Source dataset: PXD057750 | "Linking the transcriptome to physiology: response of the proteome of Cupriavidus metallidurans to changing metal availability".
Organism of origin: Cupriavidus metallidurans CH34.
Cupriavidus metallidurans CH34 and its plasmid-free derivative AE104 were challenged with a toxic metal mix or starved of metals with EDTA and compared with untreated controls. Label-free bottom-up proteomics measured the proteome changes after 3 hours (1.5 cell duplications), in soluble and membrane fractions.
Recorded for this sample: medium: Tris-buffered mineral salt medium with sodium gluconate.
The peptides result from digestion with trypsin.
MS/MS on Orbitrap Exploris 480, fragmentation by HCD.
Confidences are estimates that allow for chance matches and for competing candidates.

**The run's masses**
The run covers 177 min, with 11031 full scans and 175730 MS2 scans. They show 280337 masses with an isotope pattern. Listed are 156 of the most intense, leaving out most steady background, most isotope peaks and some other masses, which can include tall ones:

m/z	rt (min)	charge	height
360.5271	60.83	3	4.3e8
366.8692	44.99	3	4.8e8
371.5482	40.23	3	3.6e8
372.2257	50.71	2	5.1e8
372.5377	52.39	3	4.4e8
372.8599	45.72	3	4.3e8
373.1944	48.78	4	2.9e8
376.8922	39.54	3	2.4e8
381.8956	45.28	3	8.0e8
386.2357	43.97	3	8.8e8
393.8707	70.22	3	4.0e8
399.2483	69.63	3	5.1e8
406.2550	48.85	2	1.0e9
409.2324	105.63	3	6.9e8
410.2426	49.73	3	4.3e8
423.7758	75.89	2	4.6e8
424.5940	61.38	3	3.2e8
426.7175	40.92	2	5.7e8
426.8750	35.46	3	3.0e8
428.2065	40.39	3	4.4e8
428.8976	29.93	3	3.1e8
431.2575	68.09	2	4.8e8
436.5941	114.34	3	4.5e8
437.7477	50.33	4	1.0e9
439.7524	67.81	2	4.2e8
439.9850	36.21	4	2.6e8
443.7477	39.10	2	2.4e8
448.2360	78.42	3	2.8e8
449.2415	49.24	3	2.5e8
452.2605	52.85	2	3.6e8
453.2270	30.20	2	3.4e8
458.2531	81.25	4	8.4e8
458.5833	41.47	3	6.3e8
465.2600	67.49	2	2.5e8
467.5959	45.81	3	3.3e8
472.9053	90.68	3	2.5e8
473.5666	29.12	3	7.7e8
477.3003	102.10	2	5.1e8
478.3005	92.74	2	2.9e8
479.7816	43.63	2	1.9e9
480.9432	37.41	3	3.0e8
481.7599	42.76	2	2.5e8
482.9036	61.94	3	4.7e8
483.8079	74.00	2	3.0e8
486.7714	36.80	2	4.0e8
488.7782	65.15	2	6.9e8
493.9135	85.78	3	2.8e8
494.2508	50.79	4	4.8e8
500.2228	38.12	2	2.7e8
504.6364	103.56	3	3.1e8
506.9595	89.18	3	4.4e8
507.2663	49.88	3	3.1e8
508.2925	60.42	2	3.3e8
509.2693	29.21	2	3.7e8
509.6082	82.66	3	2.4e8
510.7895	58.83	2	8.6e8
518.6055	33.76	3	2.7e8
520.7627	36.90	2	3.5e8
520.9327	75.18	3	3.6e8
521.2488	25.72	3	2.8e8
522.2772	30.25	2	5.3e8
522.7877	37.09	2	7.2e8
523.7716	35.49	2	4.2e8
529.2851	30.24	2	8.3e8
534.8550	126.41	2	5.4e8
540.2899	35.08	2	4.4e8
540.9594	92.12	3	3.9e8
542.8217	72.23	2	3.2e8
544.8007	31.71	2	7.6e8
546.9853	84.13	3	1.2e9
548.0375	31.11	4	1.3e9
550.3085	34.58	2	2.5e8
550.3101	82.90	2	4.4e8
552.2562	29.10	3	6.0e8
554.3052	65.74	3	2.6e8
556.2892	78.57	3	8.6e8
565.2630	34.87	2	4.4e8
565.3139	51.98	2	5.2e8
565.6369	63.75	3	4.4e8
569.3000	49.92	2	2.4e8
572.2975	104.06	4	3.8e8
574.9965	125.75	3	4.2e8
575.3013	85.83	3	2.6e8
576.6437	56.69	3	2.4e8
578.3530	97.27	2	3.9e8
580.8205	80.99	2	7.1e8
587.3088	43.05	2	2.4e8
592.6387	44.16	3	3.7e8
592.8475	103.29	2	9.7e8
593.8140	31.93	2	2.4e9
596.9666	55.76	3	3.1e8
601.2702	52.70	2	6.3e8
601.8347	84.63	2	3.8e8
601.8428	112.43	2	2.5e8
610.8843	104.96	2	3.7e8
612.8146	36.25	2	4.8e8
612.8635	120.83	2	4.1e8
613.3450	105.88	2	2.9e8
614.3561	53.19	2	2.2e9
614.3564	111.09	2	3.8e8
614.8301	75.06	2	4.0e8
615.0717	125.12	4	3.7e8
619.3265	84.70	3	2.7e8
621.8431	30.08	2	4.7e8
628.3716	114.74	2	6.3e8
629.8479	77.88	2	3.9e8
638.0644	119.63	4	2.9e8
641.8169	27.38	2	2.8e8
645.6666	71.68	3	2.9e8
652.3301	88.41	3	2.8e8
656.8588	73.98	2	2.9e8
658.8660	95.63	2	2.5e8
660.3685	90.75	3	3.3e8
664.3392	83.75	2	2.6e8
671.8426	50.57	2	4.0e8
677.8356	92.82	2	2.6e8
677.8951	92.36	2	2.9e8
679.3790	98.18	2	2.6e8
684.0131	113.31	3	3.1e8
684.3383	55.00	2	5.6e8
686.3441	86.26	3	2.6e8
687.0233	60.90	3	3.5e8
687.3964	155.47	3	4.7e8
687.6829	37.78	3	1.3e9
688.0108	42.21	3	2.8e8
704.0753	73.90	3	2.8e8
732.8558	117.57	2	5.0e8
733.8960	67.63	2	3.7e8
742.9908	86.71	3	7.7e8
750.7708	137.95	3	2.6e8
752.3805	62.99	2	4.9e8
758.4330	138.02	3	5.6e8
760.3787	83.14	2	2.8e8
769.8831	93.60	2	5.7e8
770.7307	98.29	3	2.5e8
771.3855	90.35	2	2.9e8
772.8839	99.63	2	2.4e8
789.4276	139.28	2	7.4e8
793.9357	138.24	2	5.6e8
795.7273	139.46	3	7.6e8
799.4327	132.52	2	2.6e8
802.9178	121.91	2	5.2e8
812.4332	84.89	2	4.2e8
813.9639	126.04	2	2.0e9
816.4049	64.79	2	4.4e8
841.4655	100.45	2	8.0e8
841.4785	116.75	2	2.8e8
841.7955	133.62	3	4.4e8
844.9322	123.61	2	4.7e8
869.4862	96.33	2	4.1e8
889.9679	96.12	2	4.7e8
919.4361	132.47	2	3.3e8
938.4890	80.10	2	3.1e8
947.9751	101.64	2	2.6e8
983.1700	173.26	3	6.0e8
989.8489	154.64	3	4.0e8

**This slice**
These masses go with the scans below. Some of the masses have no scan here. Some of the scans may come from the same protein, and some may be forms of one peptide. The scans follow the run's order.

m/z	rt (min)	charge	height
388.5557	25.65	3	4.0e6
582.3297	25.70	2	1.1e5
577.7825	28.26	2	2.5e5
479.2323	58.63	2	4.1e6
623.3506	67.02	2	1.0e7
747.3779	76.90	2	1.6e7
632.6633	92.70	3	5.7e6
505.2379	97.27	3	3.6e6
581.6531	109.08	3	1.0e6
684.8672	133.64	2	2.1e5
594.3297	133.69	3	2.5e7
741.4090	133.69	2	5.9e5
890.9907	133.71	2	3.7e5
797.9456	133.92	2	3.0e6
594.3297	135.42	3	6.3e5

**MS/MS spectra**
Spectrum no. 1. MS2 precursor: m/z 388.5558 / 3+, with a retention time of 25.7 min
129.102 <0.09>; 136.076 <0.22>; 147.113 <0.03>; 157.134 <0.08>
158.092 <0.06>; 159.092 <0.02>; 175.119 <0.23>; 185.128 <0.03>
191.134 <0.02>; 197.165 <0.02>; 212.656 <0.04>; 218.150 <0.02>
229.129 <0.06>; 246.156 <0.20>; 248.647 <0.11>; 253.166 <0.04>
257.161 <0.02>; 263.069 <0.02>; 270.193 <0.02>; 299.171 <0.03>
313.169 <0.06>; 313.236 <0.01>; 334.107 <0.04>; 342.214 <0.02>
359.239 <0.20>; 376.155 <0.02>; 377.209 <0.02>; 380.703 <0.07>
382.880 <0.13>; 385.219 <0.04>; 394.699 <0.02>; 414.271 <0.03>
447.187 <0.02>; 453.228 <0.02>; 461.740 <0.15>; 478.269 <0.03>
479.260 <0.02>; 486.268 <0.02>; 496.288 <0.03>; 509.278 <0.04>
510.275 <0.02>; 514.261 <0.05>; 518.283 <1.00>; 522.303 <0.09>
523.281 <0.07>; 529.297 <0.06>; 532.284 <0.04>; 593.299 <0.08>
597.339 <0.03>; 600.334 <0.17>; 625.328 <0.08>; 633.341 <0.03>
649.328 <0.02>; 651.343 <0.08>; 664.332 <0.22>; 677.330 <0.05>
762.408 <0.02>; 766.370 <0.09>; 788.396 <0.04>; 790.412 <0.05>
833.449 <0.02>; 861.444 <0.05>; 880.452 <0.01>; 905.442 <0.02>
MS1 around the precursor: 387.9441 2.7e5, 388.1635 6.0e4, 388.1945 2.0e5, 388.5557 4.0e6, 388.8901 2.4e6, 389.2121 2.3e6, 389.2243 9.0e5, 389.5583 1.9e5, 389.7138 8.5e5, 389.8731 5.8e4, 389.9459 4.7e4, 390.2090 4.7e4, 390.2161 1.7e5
ID: KLRDEYLAR 99%
From: Aminotransferase (asdA, Q1LLW3)
Identified fragments: imm. Y at 136.076, LA-CO internal at 157.134, y1-NH3 at 158.092, y1 at 175.119, LA internal at 185.128, b3-NH3++ at 191.134, y2-NH3 at 229.129, y2 at 246.156, b4-NH3++ at 248.647, b4++ at 257.161, LR internal at 270.193, b5-NH3++ at 313.169, y3-NH3 at 342.214, y3 at 359.239, parent-NH3+++ at 382.880, LRD internal at 385.219, b6-NH3++ at 394.699, y7-NH3++ at 453.228, y7++ at 461.740, b8-H2O++ at 486.268, b4-NH3 at 496.288, y8-H2O++ at 509.278, LRDE internal at 514.261, y8++ at 518.283, y4 at 522.303, b5-NH3 at 625.328, y5-H2O at 633.341, y5 at 651.343, y6 at 766.370, b6-NH3 at 788.396, y7-NH3 at 905.442

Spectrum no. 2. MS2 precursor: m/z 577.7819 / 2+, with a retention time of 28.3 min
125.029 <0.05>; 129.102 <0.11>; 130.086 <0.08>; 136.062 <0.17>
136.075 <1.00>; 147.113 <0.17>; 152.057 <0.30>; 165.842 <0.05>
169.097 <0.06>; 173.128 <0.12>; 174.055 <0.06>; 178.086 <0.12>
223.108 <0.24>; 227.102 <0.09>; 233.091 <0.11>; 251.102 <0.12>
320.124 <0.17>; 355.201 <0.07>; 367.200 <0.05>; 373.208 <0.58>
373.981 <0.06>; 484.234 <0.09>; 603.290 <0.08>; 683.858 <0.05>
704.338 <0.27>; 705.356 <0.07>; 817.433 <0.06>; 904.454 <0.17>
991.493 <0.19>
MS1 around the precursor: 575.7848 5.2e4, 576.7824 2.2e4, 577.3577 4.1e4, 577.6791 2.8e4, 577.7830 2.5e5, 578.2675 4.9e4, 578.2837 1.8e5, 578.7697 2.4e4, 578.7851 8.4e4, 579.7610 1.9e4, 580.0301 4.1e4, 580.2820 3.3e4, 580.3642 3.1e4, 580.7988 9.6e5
ID: YSSITTEPEK 99%
From: Aminotransferase (asdA, Q1LLW3)
Identified fragments: y1-H2O at 129.102, y1-NH3 at 130.086, imm. Y at 136.075, y1 at 147.113, a2 at 223.108, EP internal at 227.102, b2-H2O at 233.091, b2 at 251.102, b3-H2O at 320.124, y3-H2O at 355.201, y3 at 373.208, y4-H2O at 484.234, y5 at 603.290, y6 at 704.338, y7 at 817.433, y8 at 904.454, y9 at 991.493

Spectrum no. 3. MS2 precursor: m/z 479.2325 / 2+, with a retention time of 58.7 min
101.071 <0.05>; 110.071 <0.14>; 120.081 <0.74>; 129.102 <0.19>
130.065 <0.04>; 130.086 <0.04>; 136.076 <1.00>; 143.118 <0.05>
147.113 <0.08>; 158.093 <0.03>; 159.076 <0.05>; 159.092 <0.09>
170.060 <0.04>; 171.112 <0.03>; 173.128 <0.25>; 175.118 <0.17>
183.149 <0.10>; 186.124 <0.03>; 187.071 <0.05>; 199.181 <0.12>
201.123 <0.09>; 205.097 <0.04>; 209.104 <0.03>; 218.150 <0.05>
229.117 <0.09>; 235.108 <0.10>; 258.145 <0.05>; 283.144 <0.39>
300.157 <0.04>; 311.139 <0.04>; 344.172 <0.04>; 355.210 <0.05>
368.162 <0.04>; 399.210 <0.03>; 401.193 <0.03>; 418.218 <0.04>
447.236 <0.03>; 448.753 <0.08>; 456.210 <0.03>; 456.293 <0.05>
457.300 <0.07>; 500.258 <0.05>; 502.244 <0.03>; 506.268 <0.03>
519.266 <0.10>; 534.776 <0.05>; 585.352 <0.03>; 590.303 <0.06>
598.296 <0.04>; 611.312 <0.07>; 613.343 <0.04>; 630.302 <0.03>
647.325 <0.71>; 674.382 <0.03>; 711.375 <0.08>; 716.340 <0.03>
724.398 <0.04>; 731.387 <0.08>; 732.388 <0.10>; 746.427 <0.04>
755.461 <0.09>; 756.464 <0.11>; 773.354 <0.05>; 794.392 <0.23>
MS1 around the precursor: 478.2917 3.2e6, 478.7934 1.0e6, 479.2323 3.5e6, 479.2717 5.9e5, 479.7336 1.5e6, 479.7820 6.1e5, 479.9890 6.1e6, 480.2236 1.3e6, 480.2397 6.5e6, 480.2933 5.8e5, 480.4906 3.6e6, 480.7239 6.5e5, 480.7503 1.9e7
ID: YFGATGWR 99%
From: Aminotransferase (asdA, Q1LLW3)
Identified fragments: imm. F at 120.081, imm. Y at 136.076, y1-NH3 at 158.093, TG internal at 159.076, imm. W at 159.092, y1 at 175.118, FG internal at 205.097, a2 at 283.144, b2 at 311.139, y2-NH3 at 344.172, b3 at 368.162, y3-NH3 at 401.193, y3 at 418.218, y4-NH3 at 502.244, y4 at 519.266, y5 at 590.303, y6-NH3 at 630.302, y6 at 647.325, y7 at 794.392

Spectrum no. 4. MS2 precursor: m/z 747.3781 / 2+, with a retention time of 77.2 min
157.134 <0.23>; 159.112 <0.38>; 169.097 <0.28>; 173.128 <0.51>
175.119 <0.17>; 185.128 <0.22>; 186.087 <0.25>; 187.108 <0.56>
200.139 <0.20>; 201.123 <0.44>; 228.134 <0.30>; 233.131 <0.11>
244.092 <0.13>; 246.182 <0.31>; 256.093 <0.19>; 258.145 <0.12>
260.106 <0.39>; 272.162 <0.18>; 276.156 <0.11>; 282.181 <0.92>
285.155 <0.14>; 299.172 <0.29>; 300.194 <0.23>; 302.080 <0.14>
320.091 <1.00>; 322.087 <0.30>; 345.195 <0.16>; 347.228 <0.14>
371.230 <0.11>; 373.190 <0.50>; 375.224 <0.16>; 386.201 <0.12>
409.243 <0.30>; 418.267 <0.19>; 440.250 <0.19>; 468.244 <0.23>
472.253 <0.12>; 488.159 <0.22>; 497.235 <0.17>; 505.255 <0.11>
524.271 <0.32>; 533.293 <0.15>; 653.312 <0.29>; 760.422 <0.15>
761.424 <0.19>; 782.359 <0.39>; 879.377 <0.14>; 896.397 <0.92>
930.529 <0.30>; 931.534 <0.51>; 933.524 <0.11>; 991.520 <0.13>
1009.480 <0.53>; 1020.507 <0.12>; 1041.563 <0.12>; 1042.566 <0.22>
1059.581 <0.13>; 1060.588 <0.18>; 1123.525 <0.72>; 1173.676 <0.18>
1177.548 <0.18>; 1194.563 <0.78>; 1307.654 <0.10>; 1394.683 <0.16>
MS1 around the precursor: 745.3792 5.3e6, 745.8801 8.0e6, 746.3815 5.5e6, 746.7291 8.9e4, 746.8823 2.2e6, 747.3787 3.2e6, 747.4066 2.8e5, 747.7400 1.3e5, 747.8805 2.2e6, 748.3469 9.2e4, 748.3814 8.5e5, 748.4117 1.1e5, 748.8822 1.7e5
ID: VSLANLNEEDYVK 99%
From: Aminotransferase (asdA, Q1LLW3)
Identified fragments: LA-CO internal at 157.134, a2 at 159.112, b2-H2O at 169.097, SL-CO internal at 173.128, LA internal at 185.128, AN internal at 186.087, b2 at 187.108, NL-CO internal at 200.139, SL internal at 201.123, NL internal at 228.134, NE internal at 244.092, y2 at 246.182, SLA internal at 272.162, b3-H2O at 282.181, LAN internal at 299.172, b3 at 300.194, b4 at 371.230, SLAN internal at 386.201, y3 at 409.243, b5-NH3 at 468.244, NEED internal at 488.159, y8++ at 505.255, y4 at 524.271, y5 at 653.312, y6 at 782.359, y7-NH3 at 879.377, y7 at 896.397, y8 at 1009.480, y9 at 1123.525, y10-NH3 at 1177.548, y10 at 1194.563, y11 at 1307.654, y12 at 1394.683
Probably co-isolated: DGM[+15.9949]LQGINIDATVK/2 at m/z 745.88, with b3 at 320.091, y3 at 347.228, y4 at 418.267, y5 at 533.293, y7 at 760.422, y9 at 930.529

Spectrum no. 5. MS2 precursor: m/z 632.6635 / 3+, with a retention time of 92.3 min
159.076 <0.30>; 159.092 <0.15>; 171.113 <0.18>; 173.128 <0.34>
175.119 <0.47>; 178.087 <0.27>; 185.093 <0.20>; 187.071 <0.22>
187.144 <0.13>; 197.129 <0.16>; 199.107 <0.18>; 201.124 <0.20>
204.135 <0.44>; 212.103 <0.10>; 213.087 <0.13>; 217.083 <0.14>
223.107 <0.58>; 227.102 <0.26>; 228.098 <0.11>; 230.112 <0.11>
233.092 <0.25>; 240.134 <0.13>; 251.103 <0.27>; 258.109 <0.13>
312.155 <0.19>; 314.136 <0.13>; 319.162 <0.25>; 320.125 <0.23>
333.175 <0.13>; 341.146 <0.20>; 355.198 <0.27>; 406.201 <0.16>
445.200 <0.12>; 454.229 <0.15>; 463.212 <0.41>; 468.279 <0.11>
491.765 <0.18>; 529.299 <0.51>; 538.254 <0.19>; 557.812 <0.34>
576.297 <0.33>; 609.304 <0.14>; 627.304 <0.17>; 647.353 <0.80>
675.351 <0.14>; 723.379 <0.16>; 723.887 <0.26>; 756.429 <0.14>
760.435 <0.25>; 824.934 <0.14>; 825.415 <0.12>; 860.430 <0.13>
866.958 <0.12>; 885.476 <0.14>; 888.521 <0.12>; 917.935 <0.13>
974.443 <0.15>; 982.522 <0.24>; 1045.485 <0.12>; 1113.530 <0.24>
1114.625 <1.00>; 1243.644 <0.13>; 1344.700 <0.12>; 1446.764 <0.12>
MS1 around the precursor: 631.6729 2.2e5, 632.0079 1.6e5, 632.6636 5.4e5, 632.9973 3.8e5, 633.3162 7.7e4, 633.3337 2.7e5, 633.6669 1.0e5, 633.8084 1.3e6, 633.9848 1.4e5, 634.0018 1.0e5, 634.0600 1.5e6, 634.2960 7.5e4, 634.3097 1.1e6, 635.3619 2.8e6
Relative to scan 2, this peptide measures about 741.42 Da heavier. Shared peaks include that scan's b2. Shifted by that mass: scan 2's y1 to 888.521 (y7 here), y3 to 1114.625 (y9 here), y5 to 1344.700 (y11 here).
ID: YSSITTEPEKLPFIDR 99%
From: Aminotransferase (asdA, Q1LLW3)
Identified fragments: y1 at 175.119, a2 at 223.107, b2-H2O at 233.092, b2 at 251.103, b3-H2O at 320.125, PEK internal at 355.198, PEKL internal at 468.279, y9++ at 557.812, y5 at 647.353, y12++ at 723.379, y12++ isotope at 723.887, y6 at 760.435, y15++ at 866.958, y7 at 888.521, y9 at 1114.625, y10 at 1243.644, y11 at 1344.700
Probably co-isolated: ESIVNSGLDPENLPVADK/3 at m/z 632.99, with b2 at 217.083, y3 at 333.175, y5 at 529.299, y7 at 756.429, y9 at 982.522

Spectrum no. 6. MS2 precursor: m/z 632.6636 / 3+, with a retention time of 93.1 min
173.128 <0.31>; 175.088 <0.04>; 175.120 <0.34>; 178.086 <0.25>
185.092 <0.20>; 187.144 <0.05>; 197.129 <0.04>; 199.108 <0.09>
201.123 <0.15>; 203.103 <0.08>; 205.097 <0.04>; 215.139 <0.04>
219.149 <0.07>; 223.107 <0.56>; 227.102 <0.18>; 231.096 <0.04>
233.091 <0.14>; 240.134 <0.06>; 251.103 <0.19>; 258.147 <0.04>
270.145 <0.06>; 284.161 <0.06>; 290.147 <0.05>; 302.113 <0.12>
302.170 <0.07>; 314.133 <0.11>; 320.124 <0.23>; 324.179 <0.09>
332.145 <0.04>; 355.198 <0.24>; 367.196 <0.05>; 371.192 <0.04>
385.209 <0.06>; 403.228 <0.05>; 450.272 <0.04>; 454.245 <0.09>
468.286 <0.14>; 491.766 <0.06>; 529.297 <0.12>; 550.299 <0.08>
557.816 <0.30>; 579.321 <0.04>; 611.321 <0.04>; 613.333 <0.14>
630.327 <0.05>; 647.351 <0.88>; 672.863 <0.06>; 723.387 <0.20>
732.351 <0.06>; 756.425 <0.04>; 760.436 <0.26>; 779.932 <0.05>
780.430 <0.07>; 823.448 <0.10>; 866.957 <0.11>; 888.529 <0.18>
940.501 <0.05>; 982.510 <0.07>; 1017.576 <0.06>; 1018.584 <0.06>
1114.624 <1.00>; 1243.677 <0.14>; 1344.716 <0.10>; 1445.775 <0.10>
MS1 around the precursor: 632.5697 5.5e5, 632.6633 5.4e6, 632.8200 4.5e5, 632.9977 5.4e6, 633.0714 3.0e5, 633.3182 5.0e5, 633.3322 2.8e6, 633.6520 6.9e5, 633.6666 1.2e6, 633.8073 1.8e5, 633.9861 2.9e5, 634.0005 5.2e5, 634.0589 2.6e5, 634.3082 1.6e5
The same precursor as scan 5. Shared peaks include scan 5's y5, y6, y7, y9, y9++, y11, y12++ and y15++.
ID: YSSITTEPEKLPFIDR 99%
From: Aminotransferase (asdA, Q1LLW3)
Identified fragments: SI-CO internal at 173.128, y1 at 175.120, TT-H2O internal at 185.092, IT-CO internal at 187.144, IT-H2O internal at 197.129, EP-CO internal at 199.108, SI internal at 201.123, TT internal at 203.103, IT internal at 215.139, a2 at 223.107, EP internal at 227.102, TE internal at 231.096, b2-H2O at 233.091, EK-H2O internal at 240.134, b2 at 251.103, EK internal at 258.147, SIT-H2O internal at 284.161, y2 at 290.147, SIT internal at 302.170, TTE-H2O internal at 314.133, b3-H2O at 320.124, y5++ at 324.179, TTE internal at 332.145, PEK internal at 355.198, y3 at 403.228, PEKL internal at 468.286, y4 at 550.299, y9++ at 557.816, y10-H2O++ at 613.333, y5-NH3 at 630.327, y5 at 647.351, y11++ at 672.863, y12++ at 723.387, y6 at 760.436, y13++ at 779.932, y13++ isotope at 780.430, y14++ at 823.448, y15++ at 866.957, y7 at 888.529, y8 at 1017.576, y8 isotope at 1018.584, y9 at 1114.624, y10 at 1243.677, y11 at 1344.716, y12 at 1445.775

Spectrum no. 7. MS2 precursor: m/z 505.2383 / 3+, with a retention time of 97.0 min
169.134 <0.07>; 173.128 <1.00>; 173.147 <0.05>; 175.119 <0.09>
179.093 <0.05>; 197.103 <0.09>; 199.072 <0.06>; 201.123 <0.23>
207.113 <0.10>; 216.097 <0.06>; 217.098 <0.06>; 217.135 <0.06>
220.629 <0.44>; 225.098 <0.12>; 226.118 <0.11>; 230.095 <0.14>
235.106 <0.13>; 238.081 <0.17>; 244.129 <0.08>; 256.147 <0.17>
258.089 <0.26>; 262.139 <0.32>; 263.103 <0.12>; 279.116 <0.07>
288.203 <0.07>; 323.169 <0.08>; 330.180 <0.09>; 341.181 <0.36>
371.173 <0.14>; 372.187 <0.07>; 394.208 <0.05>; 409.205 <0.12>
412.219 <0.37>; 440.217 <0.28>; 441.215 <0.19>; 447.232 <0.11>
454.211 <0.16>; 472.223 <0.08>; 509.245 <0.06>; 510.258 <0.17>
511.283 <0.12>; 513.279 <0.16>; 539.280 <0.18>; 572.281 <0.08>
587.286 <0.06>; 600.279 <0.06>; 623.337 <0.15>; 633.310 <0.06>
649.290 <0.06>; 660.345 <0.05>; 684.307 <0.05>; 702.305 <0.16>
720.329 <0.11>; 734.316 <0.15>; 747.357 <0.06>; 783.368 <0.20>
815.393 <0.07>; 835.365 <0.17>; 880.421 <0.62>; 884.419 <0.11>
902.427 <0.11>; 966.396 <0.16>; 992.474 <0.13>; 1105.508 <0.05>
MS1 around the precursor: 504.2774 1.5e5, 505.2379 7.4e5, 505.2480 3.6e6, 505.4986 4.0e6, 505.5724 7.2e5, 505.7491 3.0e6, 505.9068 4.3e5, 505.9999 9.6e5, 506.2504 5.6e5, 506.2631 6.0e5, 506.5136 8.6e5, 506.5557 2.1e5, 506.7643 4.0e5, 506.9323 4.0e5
ID: SLFSLMDSADHYK 90%
From: Aminotransferase (asdA, Q1LLW3)
Identified fragments: a2 at 173.128, b2 at 201.123, b3-H2O at 330.180, y3 at 447.232, y5 at 633.310, b12++ at 684.307, y6 at 720.329, y7 at 835.365, y8 at 966.396

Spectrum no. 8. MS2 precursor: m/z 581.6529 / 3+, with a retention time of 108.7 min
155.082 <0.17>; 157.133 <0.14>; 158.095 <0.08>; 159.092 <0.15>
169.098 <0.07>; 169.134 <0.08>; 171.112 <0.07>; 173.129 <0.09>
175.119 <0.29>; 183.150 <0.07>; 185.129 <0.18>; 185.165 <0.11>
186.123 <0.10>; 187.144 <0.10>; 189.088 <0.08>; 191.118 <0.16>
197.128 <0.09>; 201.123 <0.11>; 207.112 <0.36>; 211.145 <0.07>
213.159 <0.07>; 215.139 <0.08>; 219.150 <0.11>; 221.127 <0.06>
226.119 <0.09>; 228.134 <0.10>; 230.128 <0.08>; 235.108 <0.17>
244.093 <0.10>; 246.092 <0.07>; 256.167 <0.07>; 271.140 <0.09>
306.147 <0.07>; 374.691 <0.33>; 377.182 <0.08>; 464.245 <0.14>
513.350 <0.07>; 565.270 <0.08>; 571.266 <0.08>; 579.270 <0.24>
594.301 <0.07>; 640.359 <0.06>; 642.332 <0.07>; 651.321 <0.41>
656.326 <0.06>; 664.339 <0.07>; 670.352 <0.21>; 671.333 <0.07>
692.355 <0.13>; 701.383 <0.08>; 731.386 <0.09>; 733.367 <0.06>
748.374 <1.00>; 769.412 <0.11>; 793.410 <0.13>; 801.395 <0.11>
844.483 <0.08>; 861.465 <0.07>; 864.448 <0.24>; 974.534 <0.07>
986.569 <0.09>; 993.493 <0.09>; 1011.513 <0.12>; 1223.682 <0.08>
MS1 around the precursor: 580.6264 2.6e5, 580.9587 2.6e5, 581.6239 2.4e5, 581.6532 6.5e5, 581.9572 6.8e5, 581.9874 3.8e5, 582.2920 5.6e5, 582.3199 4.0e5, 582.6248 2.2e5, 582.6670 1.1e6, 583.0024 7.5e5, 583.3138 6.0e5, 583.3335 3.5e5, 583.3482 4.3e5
ID: LAEEAGVVLLPGGGFGTR 99%
From: Aminotransferase (asdA, Q1LLW3)
Identified fragments: a2 at 157.133, y1-NH3 at 158.095, y1 at 175.119, b2 at 185.129, AGV internal at 228.134, GVV internal at 256.167, y8++ at 374.691, b6 at 571.266, y6 at 594.301, y7 at 651.321, b7 at 670.352, y8 at 748.374, b8 at 769.412, y9 at 861.465, y10 at 974.534
Probably co-isolated: AYAADQLFATLDTTSR/3 at m/z 581.96, with b2 at 235.108, b3 at 306.147, b4 at 377.182, y4 at 464.245, y5 at 579.270, y6 at 692.355, y7 at 793.410, y8 at 864.448, y9 at 1011.513

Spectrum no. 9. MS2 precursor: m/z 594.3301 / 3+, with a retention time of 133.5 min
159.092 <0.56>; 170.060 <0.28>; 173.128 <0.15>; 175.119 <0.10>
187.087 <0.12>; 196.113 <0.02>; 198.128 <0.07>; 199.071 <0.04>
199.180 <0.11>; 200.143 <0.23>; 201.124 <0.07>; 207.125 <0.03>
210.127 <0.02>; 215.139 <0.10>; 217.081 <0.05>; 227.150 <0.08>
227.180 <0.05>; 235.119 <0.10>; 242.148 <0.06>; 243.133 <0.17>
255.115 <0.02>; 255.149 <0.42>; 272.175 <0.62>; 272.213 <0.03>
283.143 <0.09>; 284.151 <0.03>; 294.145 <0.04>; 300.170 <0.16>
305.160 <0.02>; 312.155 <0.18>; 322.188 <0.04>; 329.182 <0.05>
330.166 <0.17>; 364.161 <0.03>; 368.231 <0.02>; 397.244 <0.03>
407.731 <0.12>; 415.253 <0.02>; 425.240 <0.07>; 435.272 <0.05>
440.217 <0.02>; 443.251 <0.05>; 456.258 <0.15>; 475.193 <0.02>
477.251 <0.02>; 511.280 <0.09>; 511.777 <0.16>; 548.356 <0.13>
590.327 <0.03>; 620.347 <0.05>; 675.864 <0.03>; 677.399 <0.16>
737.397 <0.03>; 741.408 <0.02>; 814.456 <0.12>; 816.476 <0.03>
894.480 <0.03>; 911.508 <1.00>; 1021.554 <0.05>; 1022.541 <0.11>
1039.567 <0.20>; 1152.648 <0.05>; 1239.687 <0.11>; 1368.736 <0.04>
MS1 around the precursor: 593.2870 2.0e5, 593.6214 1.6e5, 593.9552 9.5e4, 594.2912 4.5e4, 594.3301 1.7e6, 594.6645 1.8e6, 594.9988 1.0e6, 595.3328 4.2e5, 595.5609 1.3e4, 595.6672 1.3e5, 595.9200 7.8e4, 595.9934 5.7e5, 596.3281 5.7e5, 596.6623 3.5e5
ID: WLLESIQPHELLFR 99%
From: Aminotransferase (asdA, Q1LLW3)
Identified fragments: imm. W at 159.092, SI-CO internal at 173.128, y1 at 175.119, ES-H2O internal at 199.071, SI internal at 201.124, PH-CO internal at 207.125, LE-CO internal at 215.139, ES internal at 217.081, PH internal at 235.119, IQ internal at 242.148, LE internal at 243.133, a2 at 272.175, b2 at 300.170, y2-NH3 at 305.160, LES-H2O internal at 312.155, y2 at 322.188, SIQ internal at 329.182, LES internal at 330.166, PHE internal at 364.161, y6++ at 407.731, y3 at 435.272, LLES internal at 443.251, y7++ at 456.258, y8-H2O++ at 511.280, y8-NH3++ at 511.777, y4 at 548.356, PHELL internal at 590.327, y10++ at 620.347, y11-H2O++ at 675.864, y5 at 677.399, PHELLF internal at 737.397, y12++ at 741.408, y6 at 814.456, y7-NH3 at 894.480, y7 at 911.508, y8-H2O at 1021.554, y8-NH3 at 1022.541, y8 at 1039.567, y9 at 1152.648, y10 at 1239.687, y11 at 1368.736

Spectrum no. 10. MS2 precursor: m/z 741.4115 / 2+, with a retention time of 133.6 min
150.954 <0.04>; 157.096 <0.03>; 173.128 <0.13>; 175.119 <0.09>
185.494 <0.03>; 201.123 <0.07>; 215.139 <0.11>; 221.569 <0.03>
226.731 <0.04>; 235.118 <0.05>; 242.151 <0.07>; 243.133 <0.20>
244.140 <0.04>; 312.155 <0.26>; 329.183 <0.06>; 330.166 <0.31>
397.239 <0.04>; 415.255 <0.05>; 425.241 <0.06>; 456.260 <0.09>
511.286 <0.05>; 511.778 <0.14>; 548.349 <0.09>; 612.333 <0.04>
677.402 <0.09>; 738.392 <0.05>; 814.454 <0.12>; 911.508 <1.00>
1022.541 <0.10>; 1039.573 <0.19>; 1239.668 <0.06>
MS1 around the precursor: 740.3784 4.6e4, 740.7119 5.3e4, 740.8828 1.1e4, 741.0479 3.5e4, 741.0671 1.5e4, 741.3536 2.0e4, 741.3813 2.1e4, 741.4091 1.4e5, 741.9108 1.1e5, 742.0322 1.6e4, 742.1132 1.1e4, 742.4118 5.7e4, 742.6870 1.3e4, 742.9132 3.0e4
Relative to scan 9, the neutral mass is about 299.16 Da lighter. The two peak together, so the shorter may have broken off the longer in the ion source. Shared peaks include scan 9's y1, y4, y5, y6, y7, y7++, y8 and y10.
ID: LESIQPHELLFR 99%
From: Aminotransferase (asdA, Q1LLW3)
Identified fragments: SI-CO internal at 173.128, y1 at 175.119, SI internal at 201.123, a2 at 215.139, PH internal at 235.118, IQ internal at 242.151, b2 at 243.133, b3-H2O at 312.155, SIQ internal at 329.183, b3 at 330.166, b4-H2O at 425.241, y7++ at 456.260, y8-H2O++ at 511.286, y8-NH3++ at 511.778, y4 at 548.349, y5 at 677.402, y6 at 814.454, y7 at 911.508, y8-NH3 at 1022.541, y8 at 1039.573, y10 at 1239.668

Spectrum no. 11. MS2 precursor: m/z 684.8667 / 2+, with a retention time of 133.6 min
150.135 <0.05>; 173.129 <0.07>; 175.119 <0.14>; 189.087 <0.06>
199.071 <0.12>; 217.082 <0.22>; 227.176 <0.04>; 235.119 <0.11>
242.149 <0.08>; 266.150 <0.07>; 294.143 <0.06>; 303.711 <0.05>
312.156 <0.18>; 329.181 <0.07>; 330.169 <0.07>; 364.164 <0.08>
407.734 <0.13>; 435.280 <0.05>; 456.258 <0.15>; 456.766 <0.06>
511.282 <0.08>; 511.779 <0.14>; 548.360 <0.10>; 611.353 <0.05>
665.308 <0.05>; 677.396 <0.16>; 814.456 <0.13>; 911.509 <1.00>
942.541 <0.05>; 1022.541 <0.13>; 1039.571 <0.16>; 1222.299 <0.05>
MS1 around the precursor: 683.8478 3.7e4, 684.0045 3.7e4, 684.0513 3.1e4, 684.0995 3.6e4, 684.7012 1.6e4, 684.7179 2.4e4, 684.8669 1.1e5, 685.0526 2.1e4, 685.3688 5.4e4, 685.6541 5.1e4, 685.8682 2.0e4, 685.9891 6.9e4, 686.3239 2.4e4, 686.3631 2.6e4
Against scan 10, this peptide measures about 113.09 Da lighter. Recurring here: that scan's y1, y4, y5, y6, y7, y7++ and y8. Moved by the same mass: that scan's b3 to 217.082 (b2 here).
ID: ESIQPHELLFR 99%
From: Aminotransferase (asdA, Q1LLW3)
Identified fragments: y1 at 175.119, a2 at 189.087, b2-H2O at 199.071, b2 at 217.082, LL internal at 227.176, PH internal at 235.119, IQ internal at 242.149, b3-H2O at 312.156, SIQ internal at 329.181, b3 at 330.169, PHE internal at 364.164, y6++ at 407.734, y7++ at 456.258, y8-H2O++ at 511.282, y8-NH3++ at 511.779, y4 at 548.360, y5 at 677.396, y6 at 814.456, y7 at 911.509, y8-NH3 at 1022.541, y8 at 1039.571

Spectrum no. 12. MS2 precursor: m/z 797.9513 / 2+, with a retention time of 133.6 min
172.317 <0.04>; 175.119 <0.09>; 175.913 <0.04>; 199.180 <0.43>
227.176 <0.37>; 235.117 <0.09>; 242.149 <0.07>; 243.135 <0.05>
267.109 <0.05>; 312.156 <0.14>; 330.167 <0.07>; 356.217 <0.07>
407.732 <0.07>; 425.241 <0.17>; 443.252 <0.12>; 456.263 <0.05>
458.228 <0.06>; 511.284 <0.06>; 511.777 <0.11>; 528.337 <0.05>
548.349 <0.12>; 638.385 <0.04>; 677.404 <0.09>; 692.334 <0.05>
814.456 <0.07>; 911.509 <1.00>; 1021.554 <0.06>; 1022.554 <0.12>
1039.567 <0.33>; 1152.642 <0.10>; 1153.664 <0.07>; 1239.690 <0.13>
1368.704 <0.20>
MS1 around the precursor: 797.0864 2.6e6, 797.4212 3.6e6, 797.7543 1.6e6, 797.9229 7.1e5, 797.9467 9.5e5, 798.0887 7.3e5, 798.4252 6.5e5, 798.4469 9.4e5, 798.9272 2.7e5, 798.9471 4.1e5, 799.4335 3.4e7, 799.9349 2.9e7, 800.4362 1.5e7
Against scan 10, the neutral mass is about 113.08 Da heavier. Shared peaks include scan 10's y1, y4, y5, y6, y7, y7++, y8 and y10. Moved by the same mass: scan 10's b2 to 356.217 (b3 here), b3 to 443.252 (b4 here).
ID: LLESIQPHELLFR 99%
From: Aminotransferase (asdA, Q1LLW3)
Identified fragments: y1 at 175.119, a2 at 199.180, b2 at 227.176, PH internal at 235.117, IQ internal at 242.149, LE internal at 243.135, HE internal at 267.109, LES-H2O internal at 312.156, LES internal at 330.167, b3 at 356.217, y6++ at 407.732, b4-H2O at 425.241, b4 at 443.252, y7++ at 456.263, ESIQ internal at 458.228, y8-H2O++ at 511.284, y8-NH3++ at 511.777, y4 at 548.349, y5 at 677.404, y6 at 814.456, y7 at 911.509, y8-H2O at 1021.554, y8-NH3 at 1022.554, y8 at 1039.567, y9 at 1152.642, y10 at 1239.690, y11 at 1368.704

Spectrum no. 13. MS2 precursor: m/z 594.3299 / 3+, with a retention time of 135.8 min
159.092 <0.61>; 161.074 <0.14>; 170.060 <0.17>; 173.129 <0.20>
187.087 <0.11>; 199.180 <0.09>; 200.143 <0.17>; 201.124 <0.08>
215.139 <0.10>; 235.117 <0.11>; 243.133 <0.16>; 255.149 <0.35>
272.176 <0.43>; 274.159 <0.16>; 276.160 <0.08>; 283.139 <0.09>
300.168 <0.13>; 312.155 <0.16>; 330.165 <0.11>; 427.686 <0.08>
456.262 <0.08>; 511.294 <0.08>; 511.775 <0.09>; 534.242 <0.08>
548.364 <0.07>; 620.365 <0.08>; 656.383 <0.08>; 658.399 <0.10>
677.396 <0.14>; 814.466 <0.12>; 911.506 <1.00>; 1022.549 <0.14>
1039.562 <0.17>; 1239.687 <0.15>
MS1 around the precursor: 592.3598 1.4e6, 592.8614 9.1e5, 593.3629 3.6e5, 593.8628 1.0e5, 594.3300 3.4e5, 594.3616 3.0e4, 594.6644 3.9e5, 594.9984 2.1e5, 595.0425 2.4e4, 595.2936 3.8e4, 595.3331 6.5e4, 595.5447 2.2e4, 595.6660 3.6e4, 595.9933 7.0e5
The same precursor as scan 9, but 2 min later. Recurring here: scan 9's b2, y4, y5, y6, y7, y7++, y8 and y10.
ID: WLLESIQPHELLFR 99%
From: Aminotransferase (asdA, Q1LLW3)
Identified fragments: imm. W at 159.092, SI-CO internal at 173.129, SI internal at 201.124, LE-CO internal at 215.139, PH internal at 235.117, LE internal at 243.133, a2 at 272.176, b2 at 300.168, LES-H2O internal at 312.155, LES internal at 330.165, y7++ at 456.262, y8-NH3++ at 511.775, y4 at 548.364, y5 at 677.396, y6 at 814.466, y7 at 911.506, y8-NH3 at 1022.549, y8 at 1039.562, y10 at 1239.687

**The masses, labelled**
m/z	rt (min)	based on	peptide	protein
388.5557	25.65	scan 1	KLRDEYLAR	asdA
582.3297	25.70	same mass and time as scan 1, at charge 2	KLRDEYLAR	asdA
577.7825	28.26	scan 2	YSSITTEPEK	asdA
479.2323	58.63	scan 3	YFGATGWR	asdA
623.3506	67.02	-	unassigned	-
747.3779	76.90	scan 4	VSLANLNEEDYVK	asdA
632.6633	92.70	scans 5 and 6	YSSITTEPEKLPFIDR	asdA
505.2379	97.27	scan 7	SLFSLMDSADHYK	asdA
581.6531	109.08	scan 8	LAEEAGVVLLPGGGFGTR	asdA
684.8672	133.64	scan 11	ESIQPHELLFR	asdA
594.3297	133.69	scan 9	WLLESIQPHELLFR	asdA
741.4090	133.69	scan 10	LESIQPHELLFR	asdA
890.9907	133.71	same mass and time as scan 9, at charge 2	WLLESIQPHELLFR	asdA
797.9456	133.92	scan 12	LLESIQPHELLFR	asdA
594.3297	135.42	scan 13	WLLESIQPHELLFR	asdA

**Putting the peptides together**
- Scans 1, 2, 3, 4, 5, 6, 7, 8, 9, 10, 11, 12 and 13: 11 peptides of Aminotransferase (asdA, Q1LLW3). These scans cover residues 315-322, 353-368, 396-408, 460-491, 497-509 and 516-524 of its 538 residues.